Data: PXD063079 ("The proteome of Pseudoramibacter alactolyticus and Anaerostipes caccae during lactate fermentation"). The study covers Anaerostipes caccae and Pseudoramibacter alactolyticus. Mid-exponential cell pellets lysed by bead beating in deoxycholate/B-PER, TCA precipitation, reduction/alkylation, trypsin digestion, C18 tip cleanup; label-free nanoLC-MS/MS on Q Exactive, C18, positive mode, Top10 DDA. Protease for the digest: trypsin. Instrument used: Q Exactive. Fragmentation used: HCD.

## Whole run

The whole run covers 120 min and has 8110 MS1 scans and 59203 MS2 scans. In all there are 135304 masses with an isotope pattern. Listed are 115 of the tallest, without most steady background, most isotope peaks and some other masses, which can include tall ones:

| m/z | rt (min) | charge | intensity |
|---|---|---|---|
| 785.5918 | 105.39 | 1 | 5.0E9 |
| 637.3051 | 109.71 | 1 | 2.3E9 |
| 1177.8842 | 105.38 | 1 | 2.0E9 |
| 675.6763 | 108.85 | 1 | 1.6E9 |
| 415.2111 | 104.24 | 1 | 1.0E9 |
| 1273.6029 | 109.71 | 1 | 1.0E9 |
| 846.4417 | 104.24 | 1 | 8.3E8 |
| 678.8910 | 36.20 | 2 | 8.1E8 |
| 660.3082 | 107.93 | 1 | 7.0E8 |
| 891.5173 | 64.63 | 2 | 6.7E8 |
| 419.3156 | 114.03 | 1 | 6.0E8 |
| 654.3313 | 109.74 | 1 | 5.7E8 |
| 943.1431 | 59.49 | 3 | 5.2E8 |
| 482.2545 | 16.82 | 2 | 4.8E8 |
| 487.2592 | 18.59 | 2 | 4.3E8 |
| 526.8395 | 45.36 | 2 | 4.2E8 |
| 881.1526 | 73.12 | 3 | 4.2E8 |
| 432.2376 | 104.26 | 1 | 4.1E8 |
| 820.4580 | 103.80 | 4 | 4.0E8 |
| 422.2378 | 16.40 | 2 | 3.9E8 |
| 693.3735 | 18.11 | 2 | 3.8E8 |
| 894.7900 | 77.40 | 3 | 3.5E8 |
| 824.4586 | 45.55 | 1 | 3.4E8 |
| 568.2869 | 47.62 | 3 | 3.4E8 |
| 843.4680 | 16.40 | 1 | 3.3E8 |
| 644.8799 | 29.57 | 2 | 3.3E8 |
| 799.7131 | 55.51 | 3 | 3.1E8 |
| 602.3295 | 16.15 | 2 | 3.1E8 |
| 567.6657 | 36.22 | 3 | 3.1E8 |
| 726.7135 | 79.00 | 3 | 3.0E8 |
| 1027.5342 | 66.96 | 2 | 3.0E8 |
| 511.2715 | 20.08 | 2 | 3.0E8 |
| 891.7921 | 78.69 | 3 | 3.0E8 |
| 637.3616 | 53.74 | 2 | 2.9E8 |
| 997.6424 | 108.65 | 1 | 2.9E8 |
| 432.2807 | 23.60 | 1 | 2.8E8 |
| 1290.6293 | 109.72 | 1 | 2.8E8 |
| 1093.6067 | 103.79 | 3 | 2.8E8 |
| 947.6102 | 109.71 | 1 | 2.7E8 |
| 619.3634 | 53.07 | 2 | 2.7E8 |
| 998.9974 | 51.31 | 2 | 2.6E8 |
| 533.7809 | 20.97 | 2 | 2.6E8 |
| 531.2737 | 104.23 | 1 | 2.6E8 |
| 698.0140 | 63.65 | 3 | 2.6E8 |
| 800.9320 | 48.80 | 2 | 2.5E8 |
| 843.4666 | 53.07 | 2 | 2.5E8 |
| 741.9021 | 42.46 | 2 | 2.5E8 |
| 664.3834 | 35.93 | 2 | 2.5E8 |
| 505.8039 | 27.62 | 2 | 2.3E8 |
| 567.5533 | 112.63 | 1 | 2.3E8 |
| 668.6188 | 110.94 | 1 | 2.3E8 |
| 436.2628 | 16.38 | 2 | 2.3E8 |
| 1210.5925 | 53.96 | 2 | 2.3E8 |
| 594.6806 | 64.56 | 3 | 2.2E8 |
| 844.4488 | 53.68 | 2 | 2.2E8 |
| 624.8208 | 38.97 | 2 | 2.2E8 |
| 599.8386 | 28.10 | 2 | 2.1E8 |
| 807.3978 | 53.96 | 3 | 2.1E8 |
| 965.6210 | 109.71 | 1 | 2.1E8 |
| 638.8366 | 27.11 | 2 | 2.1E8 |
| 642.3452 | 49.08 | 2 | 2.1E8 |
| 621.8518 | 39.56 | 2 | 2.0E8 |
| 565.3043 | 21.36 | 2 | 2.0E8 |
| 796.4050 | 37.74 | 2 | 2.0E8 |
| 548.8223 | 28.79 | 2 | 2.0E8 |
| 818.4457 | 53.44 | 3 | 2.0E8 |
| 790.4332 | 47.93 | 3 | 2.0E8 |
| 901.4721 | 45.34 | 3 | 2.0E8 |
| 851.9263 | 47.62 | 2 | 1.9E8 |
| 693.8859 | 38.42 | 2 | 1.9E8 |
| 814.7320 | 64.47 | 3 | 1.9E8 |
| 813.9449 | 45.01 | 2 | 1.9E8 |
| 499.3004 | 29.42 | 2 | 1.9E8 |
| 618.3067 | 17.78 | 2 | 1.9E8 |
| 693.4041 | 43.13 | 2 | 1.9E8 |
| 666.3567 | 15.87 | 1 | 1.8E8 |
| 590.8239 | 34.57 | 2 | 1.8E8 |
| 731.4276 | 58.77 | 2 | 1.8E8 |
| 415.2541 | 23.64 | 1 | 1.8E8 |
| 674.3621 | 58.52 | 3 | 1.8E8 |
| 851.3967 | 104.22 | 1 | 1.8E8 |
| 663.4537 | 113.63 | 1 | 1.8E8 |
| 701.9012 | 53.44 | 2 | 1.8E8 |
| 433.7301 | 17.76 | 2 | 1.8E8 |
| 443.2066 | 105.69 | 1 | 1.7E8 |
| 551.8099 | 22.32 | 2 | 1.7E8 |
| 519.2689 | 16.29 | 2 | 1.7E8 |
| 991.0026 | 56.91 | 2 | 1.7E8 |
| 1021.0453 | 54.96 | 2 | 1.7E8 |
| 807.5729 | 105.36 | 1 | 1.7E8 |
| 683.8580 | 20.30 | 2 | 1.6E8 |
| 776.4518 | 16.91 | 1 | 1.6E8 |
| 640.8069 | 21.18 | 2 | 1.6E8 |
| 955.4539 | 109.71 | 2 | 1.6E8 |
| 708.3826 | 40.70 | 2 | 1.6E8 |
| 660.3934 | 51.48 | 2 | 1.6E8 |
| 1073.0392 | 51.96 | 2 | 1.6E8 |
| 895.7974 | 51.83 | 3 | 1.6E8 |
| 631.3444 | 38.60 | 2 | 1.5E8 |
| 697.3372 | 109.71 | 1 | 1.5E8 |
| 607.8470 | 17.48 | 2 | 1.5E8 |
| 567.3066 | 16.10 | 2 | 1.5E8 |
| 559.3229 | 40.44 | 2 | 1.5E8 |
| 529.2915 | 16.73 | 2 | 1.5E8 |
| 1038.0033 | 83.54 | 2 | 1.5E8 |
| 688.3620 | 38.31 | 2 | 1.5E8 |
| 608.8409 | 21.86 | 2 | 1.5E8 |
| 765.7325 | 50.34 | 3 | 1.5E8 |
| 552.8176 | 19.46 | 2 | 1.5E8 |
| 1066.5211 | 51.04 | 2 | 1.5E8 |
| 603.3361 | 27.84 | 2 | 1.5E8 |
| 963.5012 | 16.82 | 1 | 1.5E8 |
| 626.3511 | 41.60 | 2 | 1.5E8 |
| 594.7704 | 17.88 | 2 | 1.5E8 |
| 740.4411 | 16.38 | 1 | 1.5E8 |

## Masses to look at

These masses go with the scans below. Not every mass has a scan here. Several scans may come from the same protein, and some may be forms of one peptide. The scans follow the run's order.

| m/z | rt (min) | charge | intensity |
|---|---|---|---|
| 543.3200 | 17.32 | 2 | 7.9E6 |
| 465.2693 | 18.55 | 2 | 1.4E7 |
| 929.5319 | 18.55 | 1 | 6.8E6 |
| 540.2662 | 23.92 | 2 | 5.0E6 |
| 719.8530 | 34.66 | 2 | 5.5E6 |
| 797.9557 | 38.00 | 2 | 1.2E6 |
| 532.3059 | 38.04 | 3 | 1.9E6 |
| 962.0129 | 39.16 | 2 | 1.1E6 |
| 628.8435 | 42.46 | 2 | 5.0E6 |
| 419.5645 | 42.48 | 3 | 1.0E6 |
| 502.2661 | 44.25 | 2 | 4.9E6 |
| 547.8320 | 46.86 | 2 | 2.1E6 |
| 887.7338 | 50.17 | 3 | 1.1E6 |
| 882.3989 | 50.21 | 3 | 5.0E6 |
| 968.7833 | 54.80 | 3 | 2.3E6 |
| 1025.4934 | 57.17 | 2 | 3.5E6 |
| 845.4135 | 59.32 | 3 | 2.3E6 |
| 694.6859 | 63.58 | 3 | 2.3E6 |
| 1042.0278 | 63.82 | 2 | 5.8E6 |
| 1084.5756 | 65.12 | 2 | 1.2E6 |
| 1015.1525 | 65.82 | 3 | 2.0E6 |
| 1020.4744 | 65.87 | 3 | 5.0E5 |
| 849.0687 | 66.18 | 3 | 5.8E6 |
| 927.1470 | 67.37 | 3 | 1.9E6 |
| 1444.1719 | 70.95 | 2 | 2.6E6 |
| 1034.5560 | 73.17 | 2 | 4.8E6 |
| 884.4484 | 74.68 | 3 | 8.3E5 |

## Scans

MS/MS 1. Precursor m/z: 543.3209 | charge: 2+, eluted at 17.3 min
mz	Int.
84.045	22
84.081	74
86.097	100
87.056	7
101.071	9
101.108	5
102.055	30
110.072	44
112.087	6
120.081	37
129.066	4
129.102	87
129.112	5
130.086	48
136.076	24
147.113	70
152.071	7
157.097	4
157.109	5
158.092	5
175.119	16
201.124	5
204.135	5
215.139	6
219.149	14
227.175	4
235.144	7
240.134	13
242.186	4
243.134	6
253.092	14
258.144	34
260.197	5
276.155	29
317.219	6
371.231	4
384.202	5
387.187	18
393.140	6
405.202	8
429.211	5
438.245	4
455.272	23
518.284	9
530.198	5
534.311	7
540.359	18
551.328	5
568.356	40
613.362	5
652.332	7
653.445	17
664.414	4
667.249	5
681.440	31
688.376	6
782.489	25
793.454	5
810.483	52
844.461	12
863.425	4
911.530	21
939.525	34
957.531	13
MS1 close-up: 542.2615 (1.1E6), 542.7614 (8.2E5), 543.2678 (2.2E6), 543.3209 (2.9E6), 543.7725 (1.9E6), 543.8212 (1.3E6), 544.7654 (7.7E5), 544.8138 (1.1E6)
Sequence: RVAQILEEK
Match confidence: very high, 99%
Marked peaks: imm L/I = 86.10, y(1)-H2O = 129.10, imm K-NH3 = 84.08, y(1) = 147.11, b(7) = 810.48, y(1)-NH3 = 130.09, b(5) = 568.36, y(2)-H2O = 258.14, b(8) = 939.53, b(6) = 681.44, imm E = 102.06, y(2) = 276.16, a(7) = 782.49, b(4) = 455.27, imm E-H2O = 84.05, a(8) = 911.53, y(3)-H2O = 387.19, a(5) = 540.36, a(6) = 653.45, y(4) = 518.28, imm Q = 101.07, y(3) = 405.20, prec-H2O²⁺ = 534.31, imm R-NH3 = 112.09, internal-LE-CO = 215.14, internal-LE = 243.13, b(7)-NH3 = 793.45, b(5)-NH3 = 551.33, imm K = 101.11, a(1) = 129.11, b(6)-NH3 = 664.41, b(4)-NH3 = 438.25, internal-IL = 227.18

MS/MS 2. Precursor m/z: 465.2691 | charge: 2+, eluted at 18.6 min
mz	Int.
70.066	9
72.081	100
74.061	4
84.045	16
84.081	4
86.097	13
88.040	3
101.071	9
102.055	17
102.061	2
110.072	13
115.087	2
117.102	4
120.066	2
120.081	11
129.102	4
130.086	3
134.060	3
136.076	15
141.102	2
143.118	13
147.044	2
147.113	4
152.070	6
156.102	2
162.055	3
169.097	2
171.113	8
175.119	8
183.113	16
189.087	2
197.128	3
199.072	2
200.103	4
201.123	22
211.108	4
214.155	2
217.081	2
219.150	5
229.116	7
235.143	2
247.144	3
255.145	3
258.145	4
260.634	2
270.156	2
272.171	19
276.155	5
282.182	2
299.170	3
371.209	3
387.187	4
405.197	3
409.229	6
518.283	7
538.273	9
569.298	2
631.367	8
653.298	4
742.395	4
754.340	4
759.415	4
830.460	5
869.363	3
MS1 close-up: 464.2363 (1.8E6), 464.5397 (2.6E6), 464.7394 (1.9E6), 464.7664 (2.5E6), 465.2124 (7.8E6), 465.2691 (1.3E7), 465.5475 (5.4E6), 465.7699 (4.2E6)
Compared with scan 1, the neutral mass is about 156.10 Da lighter. Shared peaks include that scan's y(1), y(2), y(3) and y(4). Shifted by that mass: scan 1's b(4) to 299.17 (b(3) here).
Sequence: VAQILEEK
Match confidence: very high, 99%
Marked peaks: imm V = 72.08, imm E = 102.06, imm E-H2O = 84.05, a(2) = 143.12, imm L/I = 86.10, imm Q = 101.07, b(2) = 171.11, y(5) = 631.37, y(4) = 518.28, y(2) = 276.16, y(7) = 830.46, y(6)-NH3 = 742.40, imm K-NH3 = 84.08, y(1)-H2O = 129.10, y(3)-H2O = 387.19, internal-AQ = 200.10, y(2)-H2O = 258.15, y(1) = 147.11, y(6)-H2O²⁺ = 371.21, b(3) = 299.17, y(1)-NH3 = 130.09, y(3) = 405.20

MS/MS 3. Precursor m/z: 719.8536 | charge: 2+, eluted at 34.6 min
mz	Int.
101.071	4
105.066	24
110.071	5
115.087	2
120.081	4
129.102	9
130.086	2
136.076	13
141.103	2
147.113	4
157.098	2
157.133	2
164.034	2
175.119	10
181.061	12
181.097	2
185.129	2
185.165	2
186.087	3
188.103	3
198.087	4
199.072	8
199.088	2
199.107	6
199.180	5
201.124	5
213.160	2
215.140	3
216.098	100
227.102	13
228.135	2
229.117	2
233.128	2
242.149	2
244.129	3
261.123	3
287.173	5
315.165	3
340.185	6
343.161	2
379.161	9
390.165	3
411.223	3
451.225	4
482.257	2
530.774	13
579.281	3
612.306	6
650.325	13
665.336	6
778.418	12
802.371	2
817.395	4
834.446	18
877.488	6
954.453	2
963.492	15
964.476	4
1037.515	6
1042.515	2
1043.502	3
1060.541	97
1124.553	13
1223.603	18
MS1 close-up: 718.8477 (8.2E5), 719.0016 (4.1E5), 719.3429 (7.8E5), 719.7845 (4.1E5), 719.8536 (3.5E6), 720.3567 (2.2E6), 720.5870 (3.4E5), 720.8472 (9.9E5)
Sequence: ASGVSC[Carbamidomethyl]VIANSFAR
Match confidence: high, 90%
Marked peaks: b(3) = 216.10, y(11) = 1223.60, y(10) = 1124.55, y(7) = 778.42, y(1) = 175.12, y(6) = 665.34, y(9) = 1037.52, y(11)²⁺ = 612.31, y(8) = 877.49, a(4) = 287.17, b(3)-H2O = 198.09, imm F = 120.08, internal-SGV = 244.13, a(3) = 188.10, b(4) = 315.17

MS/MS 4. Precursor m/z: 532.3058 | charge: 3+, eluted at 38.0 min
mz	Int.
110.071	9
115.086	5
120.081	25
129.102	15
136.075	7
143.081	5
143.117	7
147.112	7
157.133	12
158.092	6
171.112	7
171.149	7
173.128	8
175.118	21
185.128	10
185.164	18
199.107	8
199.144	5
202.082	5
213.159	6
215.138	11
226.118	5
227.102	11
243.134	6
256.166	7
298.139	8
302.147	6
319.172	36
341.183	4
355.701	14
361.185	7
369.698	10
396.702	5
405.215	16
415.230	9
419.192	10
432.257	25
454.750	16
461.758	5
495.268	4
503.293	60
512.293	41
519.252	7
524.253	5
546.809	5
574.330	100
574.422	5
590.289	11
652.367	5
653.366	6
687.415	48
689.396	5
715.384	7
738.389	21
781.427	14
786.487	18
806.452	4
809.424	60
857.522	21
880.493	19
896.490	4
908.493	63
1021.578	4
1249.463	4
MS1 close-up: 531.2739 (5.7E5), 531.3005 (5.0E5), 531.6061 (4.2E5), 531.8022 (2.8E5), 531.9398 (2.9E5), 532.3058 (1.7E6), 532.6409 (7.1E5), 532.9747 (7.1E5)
Sequence: IRQNPEAVLAALGSR
Match confidence: very high, 99%
Marked peaks: y(6) = 574.33, b(8) = 908.49, y(5) = 503.29, b(7) = 809.42, y(7) = 687.42, b(4) = 512.29, y(3) = 319.17, y(4) = 432.26, b(6) = 738.39, y(9) = 857.52, y(1) = 175.12, a(8) = 880.49, y(8) = 786.49, internal-VL-CO = 185.16, b(8)²⁺ = 454.75, b(7)²⁺ = 405.22, a(7) = 781.43, internal-LA-CO = 157.13, internal-PE = 227.10, internal-LA = 185.13, b(6)²⁺ = 369.70, y(4)-NH3 = 415.23, internal-PE-CO = 199.11, internal-PEA = 298.14, internal-AV = 171.11, internal-AV-CO = 143.12, b(6)-NH3²⁺ = 361.19, internal-LAA = 256.17, y(3)-NH3 = 302.15, internal-VL = 213.16, y(1)-NH3 = 158.09, b(7)-NH3²⁺ = 396.70, internal-AA-CO = 115.09, b(10)²⁺ = 546.81, internal-AA = 143.08, b(9) = 1021.58, b(4)-NH3 = 495.27

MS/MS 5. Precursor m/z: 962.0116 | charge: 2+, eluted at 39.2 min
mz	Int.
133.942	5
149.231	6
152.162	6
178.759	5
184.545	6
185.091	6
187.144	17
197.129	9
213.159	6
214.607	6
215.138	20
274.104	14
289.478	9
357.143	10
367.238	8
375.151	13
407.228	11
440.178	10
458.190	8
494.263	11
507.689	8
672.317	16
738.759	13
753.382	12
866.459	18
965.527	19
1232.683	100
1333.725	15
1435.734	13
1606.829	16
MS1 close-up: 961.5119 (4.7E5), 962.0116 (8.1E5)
Sequence: LTTGDTTPAVVLSTASPYK picked at isotope +1
Match confidence: very high, 99%
Marked peaks: y(12) = 1232.68, b(2) = 215.14, y(9) = 965.53, y(8) = 866.46, a(2) = 187.14, y(16) = 1606.83, b(7)-H2O = 672.32, y(13) = 1333.73, internal-TGD = 274.10, internal-TTGD = 375.15, y(7) = 753.38, y(4) = 494.26, y(3) = 407.23, b(2)-H2O = 197.13, internal-SP = 185.09, internal-VL = 213.16

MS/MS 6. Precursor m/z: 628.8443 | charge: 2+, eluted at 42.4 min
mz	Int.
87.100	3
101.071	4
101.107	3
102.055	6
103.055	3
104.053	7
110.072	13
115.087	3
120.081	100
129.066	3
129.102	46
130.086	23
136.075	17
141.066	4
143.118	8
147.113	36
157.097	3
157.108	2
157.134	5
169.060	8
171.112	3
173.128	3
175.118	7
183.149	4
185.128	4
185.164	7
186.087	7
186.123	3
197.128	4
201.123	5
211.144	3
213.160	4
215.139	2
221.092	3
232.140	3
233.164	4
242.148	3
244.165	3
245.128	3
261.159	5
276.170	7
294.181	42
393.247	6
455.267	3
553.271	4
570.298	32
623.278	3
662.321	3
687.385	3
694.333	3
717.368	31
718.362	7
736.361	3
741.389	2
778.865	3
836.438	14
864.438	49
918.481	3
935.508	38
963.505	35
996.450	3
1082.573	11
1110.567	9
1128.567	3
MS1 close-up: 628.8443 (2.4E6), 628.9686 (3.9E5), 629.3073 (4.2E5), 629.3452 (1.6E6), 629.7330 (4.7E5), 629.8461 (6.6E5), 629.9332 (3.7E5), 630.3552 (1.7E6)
Sequence: RGIAGDFFVFK
Match confidence: very high, 99%
Marked peaks: imm F = 120.08, b(8) = 864.44, y(1)-H2O = 129.10, y(2) = 294.18, a(9) = 935.51, y(1) = 147.11, b(9) = 963.51, b(6) = 570.30, b(7) = 717.37, y(1)-NH3 = 130.09, a(8) = 836.44, y(10)-H2O = 1082.57, b(10) = 1110.57, internal-GI-CO = 143.12, y(2)-H2O = 276.17, y(3) = 393.25, internal-IA-CO = 157.13, internal-IA = 185.13, b(6)-NH3 = 553.27, internal-AG-CO = 101.07, internal-GI = 171.11, y(5) = 687.39, b(5) = 455.27, imm K = 101.11, internal-AG = 129.07, internal-GIA = 242.15

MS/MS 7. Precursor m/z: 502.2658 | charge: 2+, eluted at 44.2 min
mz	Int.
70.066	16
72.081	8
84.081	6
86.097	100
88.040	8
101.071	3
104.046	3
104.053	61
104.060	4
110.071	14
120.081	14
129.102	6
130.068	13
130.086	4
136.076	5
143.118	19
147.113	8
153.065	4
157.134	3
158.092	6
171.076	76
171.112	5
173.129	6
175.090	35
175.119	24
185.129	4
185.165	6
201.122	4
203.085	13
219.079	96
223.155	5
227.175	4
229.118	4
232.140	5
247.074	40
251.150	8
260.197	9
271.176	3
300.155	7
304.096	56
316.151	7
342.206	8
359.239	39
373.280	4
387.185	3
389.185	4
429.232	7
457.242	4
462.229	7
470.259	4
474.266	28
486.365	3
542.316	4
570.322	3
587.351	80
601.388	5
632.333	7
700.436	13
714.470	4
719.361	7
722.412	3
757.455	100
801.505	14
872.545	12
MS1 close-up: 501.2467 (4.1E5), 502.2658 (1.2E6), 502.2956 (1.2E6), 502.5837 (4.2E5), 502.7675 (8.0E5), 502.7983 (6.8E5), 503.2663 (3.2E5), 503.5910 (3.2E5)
Sequence: DMGILDAIR
Match confidence: very high, 99%
Marked peaks: y(7) = 757.46, imm L/I = 86.10, a(2) = 219.08, y(5) = 587.35, imm M = 104.05, b(3) = 304.10, b(2) = 247.07, y(3) = 359.24, y(4) = 474.27, y(1) = 175.12, internal-GI-CO = 143.12, y(6) = 700.44, y(6)-NH3²⁺ = 342.21, a(1) = 88.04, internal-LDA = 300.16, y(1)-NH3 = 158.09, internal-GI = 171.11, internal-LD-CO = 201.12, y(4)-NH3 = 457.24, internal-IL = 227.18, internal-LD = 229.12, internal-AI = 185.13, internal-AI-CO = 157.13, y(5)-NH3 = 570.32, y(2)-NH3 = 271.18

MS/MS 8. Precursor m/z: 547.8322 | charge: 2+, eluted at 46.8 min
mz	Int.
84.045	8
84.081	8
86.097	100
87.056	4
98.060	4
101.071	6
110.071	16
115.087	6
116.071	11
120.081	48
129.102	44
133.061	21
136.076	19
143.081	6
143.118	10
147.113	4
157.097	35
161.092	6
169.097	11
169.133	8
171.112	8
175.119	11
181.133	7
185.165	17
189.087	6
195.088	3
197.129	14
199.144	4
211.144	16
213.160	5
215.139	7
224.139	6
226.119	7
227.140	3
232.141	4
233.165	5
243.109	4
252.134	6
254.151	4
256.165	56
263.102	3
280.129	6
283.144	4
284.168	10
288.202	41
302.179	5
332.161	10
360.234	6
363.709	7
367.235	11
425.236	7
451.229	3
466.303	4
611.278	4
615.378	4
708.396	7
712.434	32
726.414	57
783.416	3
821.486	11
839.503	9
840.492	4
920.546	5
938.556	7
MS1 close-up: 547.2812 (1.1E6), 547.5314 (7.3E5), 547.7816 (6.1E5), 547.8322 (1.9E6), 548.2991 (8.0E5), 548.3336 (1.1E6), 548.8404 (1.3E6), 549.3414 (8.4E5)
Sequence: unidentified

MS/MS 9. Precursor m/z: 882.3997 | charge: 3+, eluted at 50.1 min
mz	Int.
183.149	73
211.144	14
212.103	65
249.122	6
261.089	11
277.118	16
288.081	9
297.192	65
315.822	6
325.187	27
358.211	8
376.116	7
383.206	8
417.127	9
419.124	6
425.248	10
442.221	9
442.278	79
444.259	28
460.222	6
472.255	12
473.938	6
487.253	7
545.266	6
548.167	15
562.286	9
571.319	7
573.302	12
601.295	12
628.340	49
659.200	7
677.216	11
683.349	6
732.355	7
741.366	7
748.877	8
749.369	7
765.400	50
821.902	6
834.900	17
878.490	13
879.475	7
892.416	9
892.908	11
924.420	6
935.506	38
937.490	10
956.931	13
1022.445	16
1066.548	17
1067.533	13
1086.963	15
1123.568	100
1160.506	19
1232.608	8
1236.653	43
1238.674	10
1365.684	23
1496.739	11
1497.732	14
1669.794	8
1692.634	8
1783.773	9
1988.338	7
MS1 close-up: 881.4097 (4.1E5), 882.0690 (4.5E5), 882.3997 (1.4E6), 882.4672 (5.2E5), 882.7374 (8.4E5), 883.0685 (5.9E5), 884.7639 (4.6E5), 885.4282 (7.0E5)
Sequence: GGPIFEMEDGDMEIGMGIHGEPGIR picked at isotope +1
Match confidence: very high, 99%
Marked peaks: y(11) = 1123.57, y(4) = 442.28, internal-PI-CO = 183.15, a(4) = 297.19, b(3) = 212.10, y(7) = 765.40, y(6) = 628.34, y(12) = 1236.65, y(9) = 935.51, a(5) = 444.26, b(4) = 325.19, y(13) = 1365.68, y(21)²⁺ = 1160.51, y(10) = 1066.55, y(16)²⁺ = 834.90, y(19)²⁺ = 1022.45, internal-FE = 277.12, y(20)²⁺ = 1086.96, y(14) iso1 = 1497.73, internal-PI = 211.14, y(18)²⁺ = 956.93, y(8) = 878.49, a(6) = 573.30, b(5) = 472.26, b(6) = 601.30, internal-EM = 261.09, y(14) = 1496.74, y(4)-NH3 = 425.25, internal-DGD = 288.08, internal-EDGD = 417.13, y(11)²⁺ = 562.29, y(17)²⁺ = 892.42, y(7)²⁺ = 383.21, y(14)²⁺ = 748.88, internal-PIF = 358.21, y(5) = 571.32, internal-MED = 376.12, internal-PIFE = 487.25, y(13)²⁺ = 683.35, internal-FE-CO = 249.12, internal-DGDM = 419.12

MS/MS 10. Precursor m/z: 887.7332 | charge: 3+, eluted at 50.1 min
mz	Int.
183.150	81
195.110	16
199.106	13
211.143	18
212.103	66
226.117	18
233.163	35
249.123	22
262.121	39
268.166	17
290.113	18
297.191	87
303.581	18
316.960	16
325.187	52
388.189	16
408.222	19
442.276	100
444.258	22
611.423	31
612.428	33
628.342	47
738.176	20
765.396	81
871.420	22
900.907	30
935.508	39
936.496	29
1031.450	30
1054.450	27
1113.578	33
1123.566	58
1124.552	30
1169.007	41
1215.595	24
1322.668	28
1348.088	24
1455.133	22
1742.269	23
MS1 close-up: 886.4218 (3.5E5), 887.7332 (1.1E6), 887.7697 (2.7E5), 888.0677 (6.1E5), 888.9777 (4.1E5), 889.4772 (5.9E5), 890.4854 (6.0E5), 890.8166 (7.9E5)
Sequence: GGPIFEM[Oxidation]EDGDMEIGMGIHGEPGIR picked at isotope +1
Match confidence: low, 55%
Alternative assignments: GGPIFEMEDGDM[Oxidation]EIGMGIHGEPGIR picked at isotope +1 [very low, 35%]
Marked peaks for the leading candidate: y(4) = 442.28, a(4) = 297.19, y(7) = 765.40, b(3) = 212.10, y(11) = 1123.57, b(4) = 325.19, y(6) = 628.34, y(9) = 935.51, internal-GPI = 268.17

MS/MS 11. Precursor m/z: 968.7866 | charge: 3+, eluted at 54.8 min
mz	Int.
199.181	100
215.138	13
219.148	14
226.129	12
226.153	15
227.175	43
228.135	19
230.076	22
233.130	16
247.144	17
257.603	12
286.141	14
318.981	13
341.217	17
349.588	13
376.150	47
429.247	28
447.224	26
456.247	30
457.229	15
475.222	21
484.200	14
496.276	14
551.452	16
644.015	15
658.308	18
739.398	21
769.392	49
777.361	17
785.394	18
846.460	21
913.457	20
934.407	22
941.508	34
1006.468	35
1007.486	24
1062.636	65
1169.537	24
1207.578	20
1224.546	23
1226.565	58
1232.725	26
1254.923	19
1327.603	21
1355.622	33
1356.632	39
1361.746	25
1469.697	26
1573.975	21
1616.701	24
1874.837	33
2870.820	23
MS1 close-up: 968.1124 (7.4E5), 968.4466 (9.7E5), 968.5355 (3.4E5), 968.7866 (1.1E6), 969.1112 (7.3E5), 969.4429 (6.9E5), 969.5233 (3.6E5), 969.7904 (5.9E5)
Sequence: LINDPYDVVEEM[Oxidation]LEGYC[Carbamidomethyl]AAHASYVK picked at isotope +2
Match confidence: moderate, 80%
Alternative assignments: LINDP[Oxidation]YDVVEEMLEGYC[Carbamidomethyl]AAHASYVK picked at isotope +2 [very low, 5%]
Marked peaks for the leading candidate: a(2) = 199.18, y(11) = 1226.57, internal-DPY = 376.15, b(2) = 227.18, y(12) iso1 = 1356.63, y(9) = 1006.47, y(12) = 1355.62, b(4) = 456.25, y(10) = 1169.54, y(8) = 846.46, internal-PYDV = 475.22, b(3) = 341.22, internal-VVEE = 457.23, y(4) = 496.28

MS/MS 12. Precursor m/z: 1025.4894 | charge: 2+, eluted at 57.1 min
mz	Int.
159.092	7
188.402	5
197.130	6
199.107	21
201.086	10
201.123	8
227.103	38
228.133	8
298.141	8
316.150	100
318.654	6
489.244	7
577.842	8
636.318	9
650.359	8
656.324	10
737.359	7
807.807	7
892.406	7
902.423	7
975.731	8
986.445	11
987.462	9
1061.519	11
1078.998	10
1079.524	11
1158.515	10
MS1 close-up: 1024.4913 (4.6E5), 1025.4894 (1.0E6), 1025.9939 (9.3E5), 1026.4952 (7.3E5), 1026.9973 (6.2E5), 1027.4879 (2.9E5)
Sequence: NLNFFLSGDAPTETNIPEA
Match confidence: high, 90%
Marked peaks: y(3) = 316.15, internal-PE = 227.10, internal-PT = 199.11, b(10)-H2O = 1061.52, b(10) = 1079.52, y(2)-H2O = 201.09, internal-PTETNI = 656.32, b(5) = 636.32, b(2) = 228.13, internal-LS = 201.12, y(3)-H2O = 298.14, b(4) = 489.24

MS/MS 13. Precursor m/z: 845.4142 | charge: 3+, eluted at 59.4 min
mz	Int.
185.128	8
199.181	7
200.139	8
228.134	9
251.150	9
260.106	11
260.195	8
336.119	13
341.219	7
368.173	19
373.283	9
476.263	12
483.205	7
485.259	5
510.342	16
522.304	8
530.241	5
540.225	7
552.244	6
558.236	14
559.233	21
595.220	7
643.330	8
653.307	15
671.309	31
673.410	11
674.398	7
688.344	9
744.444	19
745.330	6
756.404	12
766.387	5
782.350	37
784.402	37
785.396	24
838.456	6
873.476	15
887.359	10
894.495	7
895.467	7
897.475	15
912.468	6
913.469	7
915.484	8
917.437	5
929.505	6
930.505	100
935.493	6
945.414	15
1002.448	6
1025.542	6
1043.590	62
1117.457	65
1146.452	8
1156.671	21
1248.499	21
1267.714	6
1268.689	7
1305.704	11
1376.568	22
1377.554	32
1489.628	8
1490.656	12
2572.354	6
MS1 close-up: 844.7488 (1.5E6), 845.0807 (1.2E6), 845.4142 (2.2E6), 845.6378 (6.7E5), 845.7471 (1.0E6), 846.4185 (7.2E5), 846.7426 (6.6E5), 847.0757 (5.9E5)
Sequence: no confident match

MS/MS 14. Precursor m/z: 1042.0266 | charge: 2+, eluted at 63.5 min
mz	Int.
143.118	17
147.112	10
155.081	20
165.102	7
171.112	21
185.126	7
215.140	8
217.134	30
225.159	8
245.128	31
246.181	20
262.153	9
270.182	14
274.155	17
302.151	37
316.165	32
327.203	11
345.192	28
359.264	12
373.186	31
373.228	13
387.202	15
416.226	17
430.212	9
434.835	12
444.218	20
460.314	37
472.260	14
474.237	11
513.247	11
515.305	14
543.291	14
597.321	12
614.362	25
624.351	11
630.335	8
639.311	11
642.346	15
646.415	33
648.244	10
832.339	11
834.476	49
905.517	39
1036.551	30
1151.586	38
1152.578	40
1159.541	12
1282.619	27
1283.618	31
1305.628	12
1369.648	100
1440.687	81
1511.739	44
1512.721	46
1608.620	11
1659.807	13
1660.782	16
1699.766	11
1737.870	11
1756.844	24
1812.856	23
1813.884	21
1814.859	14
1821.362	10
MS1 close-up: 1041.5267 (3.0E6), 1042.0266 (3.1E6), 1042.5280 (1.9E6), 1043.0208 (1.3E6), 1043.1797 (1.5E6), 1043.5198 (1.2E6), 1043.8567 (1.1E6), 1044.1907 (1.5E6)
Sequence: GLVGPFAASMDMAGMSVTLVK picked at isotope +1
Match confidence: very high, 99%
Marked peaks: y(13) = 1369.65, y(14) = 1440.69, y(8) = 834.48, y(15) = 1511.74, y(9) = 905.52, y(11) = 1151.59, y(4) = 460.31, internal-GPF = 302.15, y(6) = 646.42, internal-PFA = 316.17, internal-PF = 245.13, y(12) iso1 = 1283.62, internal-GPFA = 373.19, y(10) = 1036.55, internal-PF-CO = 217.13, y(12) = 1282.62, y(18) = 1812.86, b(2) = 171.11, y(2) = 246.18, internal-GP = 155.08, a(2) = 143.12, internal-PFAA = 387.20, b(3) = 270.18, b(12)-H2O = 1159.54, y(3) = 359.26, internal-PFAAS = 474.24, b(4) = 327.20, b(7)-H2O = 624.35, y(1) = 147.11, internal-TL = 215.14

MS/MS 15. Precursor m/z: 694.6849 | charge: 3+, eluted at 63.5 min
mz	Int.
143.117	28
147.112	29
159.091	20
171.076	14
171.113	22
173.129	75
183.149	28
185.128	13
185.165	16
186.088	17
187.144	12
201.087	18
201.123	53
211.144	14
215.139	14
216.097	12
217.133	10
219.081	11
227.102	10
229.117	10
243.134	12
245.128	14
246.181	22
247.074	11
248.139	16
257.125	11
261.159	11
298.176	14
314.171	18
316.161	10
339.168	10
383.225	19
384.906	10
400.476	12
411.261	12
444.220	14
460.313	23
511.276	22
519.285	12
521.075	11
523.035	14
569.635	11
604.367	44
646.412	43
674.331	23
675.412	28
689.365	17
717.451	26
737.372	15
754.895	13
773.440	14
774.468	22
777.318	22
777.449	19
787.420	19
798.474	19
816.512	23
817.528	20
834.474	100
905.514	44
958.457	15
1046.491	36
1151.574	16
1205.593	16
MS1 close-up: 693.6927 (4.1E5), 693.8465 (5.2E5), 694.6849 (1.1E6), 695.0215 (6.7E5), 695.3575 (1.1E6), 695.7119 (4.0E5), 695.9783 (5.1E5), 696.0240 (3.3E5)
Sequence: GLVGPFAASMDMAGMSVTLVK
Match confidence: very high, 99%
Marked peaks: y(8) = 834.47, y(9) = 905.51, y(6) = 646.41, b(11) = 1046.49, y(1) = 147.11, a(2) = 143.12, y(4) = 460.31, y(2) = 246.18, b(2) = 171.11, y(7) = 777.45, y(11) = 1151.57

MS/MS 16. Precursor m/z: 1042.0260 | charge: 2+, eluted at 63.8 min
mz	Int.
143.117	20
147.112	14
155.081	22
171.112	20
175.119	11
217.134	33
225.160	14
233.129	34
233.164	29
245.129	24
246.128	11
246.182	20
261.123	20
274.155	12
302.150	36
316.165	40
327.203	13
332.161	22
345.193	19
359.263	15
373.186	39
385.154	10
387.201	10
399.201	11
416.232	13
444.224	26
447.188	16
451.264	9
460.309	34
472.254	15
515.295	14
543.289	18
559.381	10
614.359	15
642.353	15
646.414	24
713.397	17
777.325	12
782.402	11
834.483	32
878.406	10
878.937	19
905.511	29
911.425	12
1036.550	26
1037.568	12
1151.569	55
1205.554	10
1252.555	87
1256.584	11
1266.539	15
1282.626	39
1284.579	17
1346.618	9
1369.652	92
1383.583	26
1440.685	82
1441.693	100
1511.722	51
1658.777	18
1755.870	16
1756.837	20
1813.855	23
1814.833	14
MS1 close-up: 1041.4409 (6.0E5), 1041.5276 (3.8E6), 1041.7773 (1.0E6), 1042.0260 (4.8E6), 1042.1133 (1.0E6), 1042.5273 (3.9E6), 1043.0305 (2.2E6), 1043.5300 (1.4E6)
Sequence: GLVGPFAASMDMAGMSVTLVK picked at isotope +1
Match confidence: very high, 99%
Marked peaks: y(14) iso1 = 1441.69, y(13) = 1369.65, y(14) = 1440.69, y(11) = 1151.57, y(15) = 1511.72, internal-PFA = 316.17, internal-GPFA = 373.19, y(12) = 1282.63, internal-GPF = 302.15, y(4) = 460.31, internal-PF-CO = 217.13, y(8) = 834.48, y(9) = 905.51, y(10) = 1036.55, internal-PF = 245.13, y(6) = 646.41, internal-GP = 155.08, a(2) = 143.12, b(2) = 171.11, y(2) = 246.18, y(16) = 1658.78, b(8) = 713.40, y(17) = 1755.87, y(3) = 359.26, b(7) = 642.35, y(1) = 147.11, b(4) = 327.20, internal-PFAA = 387.20, y(5) = 559.38

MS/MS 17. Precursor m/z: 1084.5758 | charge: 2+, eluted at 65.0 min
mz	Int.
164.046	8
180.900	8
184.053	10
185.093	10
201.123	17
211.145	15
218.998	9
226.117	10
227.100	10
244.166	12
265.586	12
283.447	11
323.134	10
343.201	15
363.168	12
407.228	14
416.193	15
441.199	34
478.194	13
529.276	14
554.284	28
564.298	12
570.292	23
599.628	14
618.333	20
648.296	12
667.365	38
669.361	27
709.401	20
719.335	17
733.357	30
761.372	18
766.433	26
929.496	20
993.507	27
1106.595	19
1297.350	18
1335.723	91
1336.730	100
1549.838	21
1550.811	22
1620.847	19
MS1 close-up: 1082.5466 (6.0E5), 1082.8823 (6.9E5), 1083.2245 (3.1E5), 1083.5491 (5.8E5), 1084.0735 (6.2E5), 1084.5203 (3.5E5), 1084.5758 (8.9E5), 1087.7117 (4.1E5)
Sequence: AALSGFADVPDIDIIVYYPK picked at isotope +1
Match confidence: high, 90%
Marked peaks: y(11) iso1 = 1336.73, y(11) = 1335.72, internal-PDIDII = 667.37, internal-PDID = 441.20, b(8) = 733.36, internal-PDIDI = 554.28, y(5) = 669.36, y(4) = 570.29, y(13) = 1549.84, b(7) = 618.33, y(14) = 1620.85, y(9)-NH3 = 1106.60, b(4) = 343.20, b(6)-H2O = 529.28, y(3) = 407.23, y(2) = 244.17, internal-SGFA = 363.17

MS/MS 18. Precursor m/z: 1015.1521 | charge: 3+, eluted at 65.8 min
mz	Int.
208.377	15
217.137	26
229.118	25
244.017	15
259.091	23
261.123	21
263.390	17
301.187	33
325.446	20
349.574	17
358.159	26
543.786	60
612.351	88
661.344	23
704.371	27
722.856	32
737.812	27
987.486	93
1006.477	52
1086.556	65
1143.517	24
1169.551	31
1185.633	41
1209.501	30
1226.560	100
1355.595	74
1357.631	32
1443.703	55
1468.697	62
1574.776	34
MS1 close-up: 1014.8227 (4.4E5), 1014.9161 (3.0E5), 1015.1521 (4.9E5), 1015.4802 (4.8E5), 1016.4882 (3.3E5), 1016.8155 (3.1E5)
Sequence: RLINDPYDVVEEMLEGYC[Carbamidomethyl]AAHASYVK picked at isotope +1
Match confidence: high, 90%
Marked peaks: y(11) = 1226.56, b(8) = 987.49, b(5) = 612.35, y(12) = 1355.60, b(9) = 1086.56, y(13) = 1468.70, b(9)²⁺ = 543.79, b(12) = 1443.70, y(9) = 1006.48, b(10) = 1185.63, b(13) = 1574.78, y(10) = 1169.55, y(6) = 704.37, internal-VEE = 358.16, internal-VE = 229.12, internal-EE = 259.09, internal-PY = 261.12

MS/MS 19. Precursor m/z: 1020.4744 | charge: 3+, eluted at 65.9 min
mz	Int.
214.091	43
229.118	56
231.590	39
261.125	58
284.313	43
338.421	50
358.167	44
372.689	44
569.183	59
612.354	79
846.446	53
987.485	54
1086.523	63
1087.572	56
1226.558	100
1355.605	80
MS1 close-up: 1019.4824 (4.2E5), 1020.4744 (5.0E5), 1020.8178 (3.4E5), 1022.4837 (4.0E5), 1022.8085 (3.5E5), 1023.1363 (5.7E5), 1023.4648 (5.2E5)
Sequence: RLINDPYDVVEEM[Oxidation]LEGYC[Carbamidomethyl]AAHASYVK picked at isotope +1
Match confidence: low, 60%
Marked peaks: y(11) = 1226.56, y(12) = 1355.61, b(8) = 987.49, y(8) = 846.45

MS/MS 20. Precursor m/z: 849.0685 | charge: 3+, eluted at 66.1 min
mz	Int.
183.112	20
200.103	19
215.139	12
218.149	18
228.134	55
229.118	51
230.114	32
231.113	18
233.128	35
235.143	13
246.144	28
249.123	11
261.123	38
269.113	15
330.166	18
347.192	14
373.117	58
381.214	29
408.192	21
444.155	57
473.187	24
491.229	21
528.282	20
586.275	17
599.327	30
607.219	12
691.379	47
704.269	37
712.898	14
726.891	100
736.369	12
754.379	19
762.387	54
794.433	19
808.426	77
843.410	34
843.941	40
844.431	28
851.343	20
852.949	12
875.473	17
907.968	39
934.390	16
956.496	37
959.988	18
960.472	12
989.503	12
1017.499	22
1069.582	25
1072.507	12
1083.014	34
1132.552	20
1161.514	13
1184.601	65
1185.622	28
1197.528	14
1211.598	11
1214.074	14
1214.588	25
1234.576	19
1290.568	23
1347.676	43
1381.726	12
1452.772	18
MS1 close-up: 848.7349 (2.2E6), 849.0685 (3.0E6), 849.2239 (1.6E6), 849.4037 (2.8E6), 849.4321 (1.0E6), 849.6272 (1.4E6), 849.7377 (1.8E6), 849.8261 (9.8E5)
Sequence: LDDELKELLDYPC[Carbamidomethyl]DAPYFTQV picked at isotope +1
Match confidence: very high, 99%
Marked peaks: b(10) = 1184.60, internal-PC[Carbamidomethyl]D = 373.12, internal-PC[Carbamidomethyl]DA = 444.16, y(2)-H2O = 228.13, b(2) = 229.12, b(11) = 1347.68, b(8) = 956.50, internal-PC[Carbamidomethyl]DAPY = 704.27, b(7) = 843.41, y(2) = 246.14, b(9) = 1069.58, b(4) = 473.19, internal-PYF = 408.19, y(6) = 754.38, y(3)-NH3 = 330.17, b(5) = 586.28, y(10) = 1197.53, y(3) = 347.19, b(20)²⁺ = 1214.07, y(6)-H2O = 736.37

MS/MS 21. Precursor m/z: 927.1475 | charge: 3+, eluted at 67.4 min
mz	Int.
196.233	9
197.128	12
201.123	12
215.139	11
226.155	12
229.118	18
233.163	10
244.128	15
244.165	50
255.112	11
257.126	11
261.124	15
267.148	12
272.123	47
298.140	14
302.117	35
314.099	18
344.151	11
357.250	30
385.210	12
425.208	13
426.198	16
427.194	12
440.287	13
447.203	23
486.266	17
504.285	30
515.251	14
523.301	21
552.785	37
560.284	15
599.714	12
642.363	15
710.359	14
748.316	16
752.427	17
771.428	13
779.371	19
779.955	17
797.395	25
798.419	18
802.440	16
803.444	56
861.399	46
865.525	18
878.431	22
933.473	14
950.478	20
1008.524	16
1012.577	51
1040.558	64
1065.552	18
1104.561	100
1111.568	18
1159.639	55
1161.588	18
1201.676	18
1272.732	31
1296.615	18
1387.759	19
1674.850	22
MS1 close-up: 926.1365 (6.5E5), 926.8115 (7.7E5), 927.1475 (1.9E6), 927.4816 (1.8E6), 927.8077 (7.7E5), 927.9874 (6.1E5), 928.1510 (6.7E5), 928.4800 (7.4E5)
Sequence: KLGPQLDLFFLDDTAPGM[Oxidation]PYWLPK picked at isotope +1
Match confidence: moderate, 70%
Alternative assignments: KLGPQLDLFFLDDTAP[Oxidation]GMPYWLPK picked at isotope +1 [very low, 20%]
Marked peaks for the leading candidate: y(9) = 1104.56, y(9)-CH4SO = 1040.56, y(6) = 803.44, b(10) = 1159.64, b(9) = 1012.58, y(2) = 244.17, y(9)²⁺ = 552.79, internal-PGM[Oxidation] = 302.12, b(11) = 1272.73, y(3) = 357.25, internal-PYW = 447.20, b(15) = 1674.85, y(7) = 950.48, b(12) = 1387.76, b(8) = 865.53, b(7) = 752.43, internal-PGM[Oxidation]PYW = 748.32, internal-PYWL = 560.28, y(2)-H2O = 226.16

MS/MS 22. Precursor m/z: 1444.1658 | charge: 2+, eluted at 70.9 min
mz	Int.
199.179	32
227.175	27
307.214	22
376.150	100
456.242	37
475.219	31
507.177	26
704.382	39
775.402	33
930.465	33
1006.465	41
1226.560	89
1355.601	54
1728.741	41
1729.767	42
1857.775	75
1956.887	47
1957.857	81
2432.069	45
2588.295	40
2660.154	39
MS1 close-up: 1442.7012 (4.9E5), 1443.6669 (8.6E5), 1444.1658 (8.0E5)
Sequence: LINDPYDVVEEMLEGYC[Carbamidomethyl]AAHASYVK picked at isotope +1
Match confidence: high, 90%
Marked peaks: internal-DPY = 376.15, y(11) = 1226.56, y(12) = 1355.60, y(17) = 1956.89, y(9) = 1006.47, y(15) = 1728.74, y(6) = 704.38, y(23) = 2660.15, b(4) = 456.24, y(7) = 775.40, b(8) = 930.47, a(2) = 199.18, internal-PYDV = 475.22, b(2) = 227.18

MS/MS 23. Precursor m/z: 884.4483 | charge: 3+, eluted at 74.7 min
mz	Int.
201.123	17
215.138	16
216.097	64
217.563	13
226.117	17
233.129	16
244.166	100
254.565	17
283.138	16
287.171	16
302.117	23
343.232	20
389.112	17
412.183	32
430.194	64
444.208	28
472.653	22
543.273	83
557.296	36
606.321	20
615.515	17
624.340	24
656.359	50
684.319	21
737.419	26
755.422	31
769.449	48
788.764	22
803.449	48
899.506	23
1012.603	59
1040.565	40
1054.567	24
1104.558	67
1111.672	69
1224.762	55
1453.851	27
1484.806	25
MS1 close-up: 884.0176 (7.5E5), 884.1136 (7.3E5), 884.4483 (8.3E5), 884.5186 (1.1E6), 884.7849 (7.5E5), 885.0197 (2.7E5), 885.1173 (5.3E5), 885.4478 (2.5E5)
Sequence: LGPQLDLFFLDDTAP[Oxidation]GMPYWLPK picked at isotope +1
Match confidence: very low, 35%
Alternative assignments: LGPQLDLFFLDDTAPGM[Oxidation]PYWLPK picked at isotope +1 [very low, 25%]
Marked peaks for the leading candidate: y(2) = 244.17, y(9) = 1104.56, y(6) = 803.45, b(7) = 737.42, b(6) = 624.34, internal-P[Oxidation]GM = 302.12, b(6)-H2O = 606.32, internal-GPQ = 283.14

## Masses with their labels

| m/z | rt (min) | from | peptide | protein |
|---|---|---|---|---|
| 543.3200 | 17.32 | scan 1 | RVAQILEEK | DAK1 domain protein (E6MG43) |
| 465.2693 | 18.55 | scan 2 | VAQILEEK | DAK1 domain protein (E6MG43) |
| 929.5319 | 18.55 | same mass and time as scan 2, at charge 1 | VAQILEEK | DAK1 domain protein (E6MG43) |
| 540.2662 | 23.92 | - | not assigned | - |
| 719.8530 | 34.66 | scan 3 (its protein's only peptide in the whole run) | ASGVSC[Carbamidomethyl]VIANSFAR | leuD (rests on one peptide) |
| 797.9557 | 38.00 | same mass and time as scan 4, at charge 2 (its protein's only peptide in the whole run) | IRQNPEAVLAALGSR | serS (rests on one peptide) |
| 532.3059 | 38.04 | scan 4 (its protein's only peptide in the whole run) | IRQNPEAVLAALGSR | serS (rests on one peptide) |
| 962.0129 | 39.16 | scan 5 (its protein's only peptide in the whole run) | LTTGDTTPAVVLSTASPYK picked at isotope +1 | thrC (rests on one peptide) |
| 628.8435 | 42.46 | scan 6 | RGIAGDFFVFK | DAK1 domain protein (E6MG43) |
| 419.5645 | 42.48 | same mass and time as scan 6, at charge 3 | RGIAGDFFVFK | DAK1 domain protein (E6MG43) |
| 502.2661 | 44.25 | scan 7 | DMGILDAIR | Hydrid cluster protein-associated redox disulfide domain protein (E6MG13) |
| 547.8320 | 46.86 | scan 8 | not assigned | - |
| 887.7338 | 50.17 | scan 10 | GGPIFEM[Oxidation]EDGDMEIGMGIHGEPGIR picked at isotope +1 (site uncertain) | DAK1 domain protein (E6MG43) |
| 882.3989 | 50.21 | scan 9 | GGPIFEMEDGDMEIGMGIHGEPGIR picked at isotope +1 | DAK1 domain protein (E6MG43) |
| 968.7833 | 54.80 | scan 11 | LINDPYDVVEEM[Oxidation]LEGYC[Carbamidomethyl]AAHASYVK picked at isotope +2 (site uncertain) | DAK1 domain protein (E6MG43) |
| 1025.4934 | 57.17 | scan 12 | NLNFFLSGDAPTETNIPEA | Hydrid cluster protein-associated redox disulfide domain protein (E6MG13) |
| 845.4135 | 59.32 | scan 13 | not assigned | - |
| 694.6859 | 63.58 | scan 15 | GLVGPFAASMDMAGMSVTLVK | DAK1 domain protein (E6MG43) |
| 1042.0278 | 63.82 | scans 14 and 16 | GLVGPFAASMDMAGMSVTLVK picked at isotope +1 | DAK1 domain protein (E6MG43) |
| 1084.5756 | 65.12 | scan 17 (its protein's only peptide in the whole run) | AALSGFADVPDIDIIVYYPK picked at isotope +1 | thrC (rests on one peptide) |
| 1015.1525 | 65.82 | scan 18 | RLINDPYDVVEEMLEGYC[Carbamidomethyl]AAHASYVK picked at isotope +1 | DAK1 domain protein (E6MG43) |
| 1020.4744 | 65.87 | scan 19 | RLINDPYDVVEEM[Oxidation]LEGYC[Carbamidomethyl]AAHASYVK picked at isotope +1 (uncertain) | DAK1 domain protein (E6MG43), if the peptide is right |
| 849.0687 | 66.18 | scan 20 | LDDELKELLDYPC[Carbamidomethyl]DAPYFTQV picked at isotope +1 | DAK1 domain protein (E6MG43) |
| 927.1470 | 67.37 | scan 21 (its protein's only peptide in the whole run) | KLGPQLDLFFLDDTAPGM[Oxidation]PYWLPK picked at isotope +1 (site uncertain) | thrS (rests on one peptide) |
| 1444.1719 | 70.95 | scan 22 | LINDPYDVVEEMLEGYC[Carbamidomethyl]AAHASYVK picked at isotope +1 | DAK1 domain protein (E6MG43) |
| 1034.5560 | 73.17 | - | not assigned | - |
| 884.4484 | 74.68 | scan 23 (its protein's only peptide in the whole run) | LGPQLDLFFLDDTAP[Oxidation]GMPYWLPK picked at isotope +1 (only a guess) | thrS, if the peptide is right (rests on one peptide) |

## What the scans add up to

- Scans 1, 2, 6, 9, 10, 11, 14, 15, 16, 18, 20 and 22: 8 peptides of DAK1 domain protein (HMP0721_0976, E6MG43). These scans cover residues 5-30, 154-164, 206-230, 281-289 and 296-337 of its 337 residues. Scan 19 may belong here too.
- Scans 5 and 17: 2 peptides of Threonine synthase (thrC, E6MEE9). These scans cover residues 150-169 and 412-430 of its 503 residues.
- Scans 7 and 12: 2 peptides of Hydrid cluster protein-associated redox disulfide domain protein (HMP0721_0946, E6MG13). These scans cover residues 8-16 and 60-78 of its 78 residues.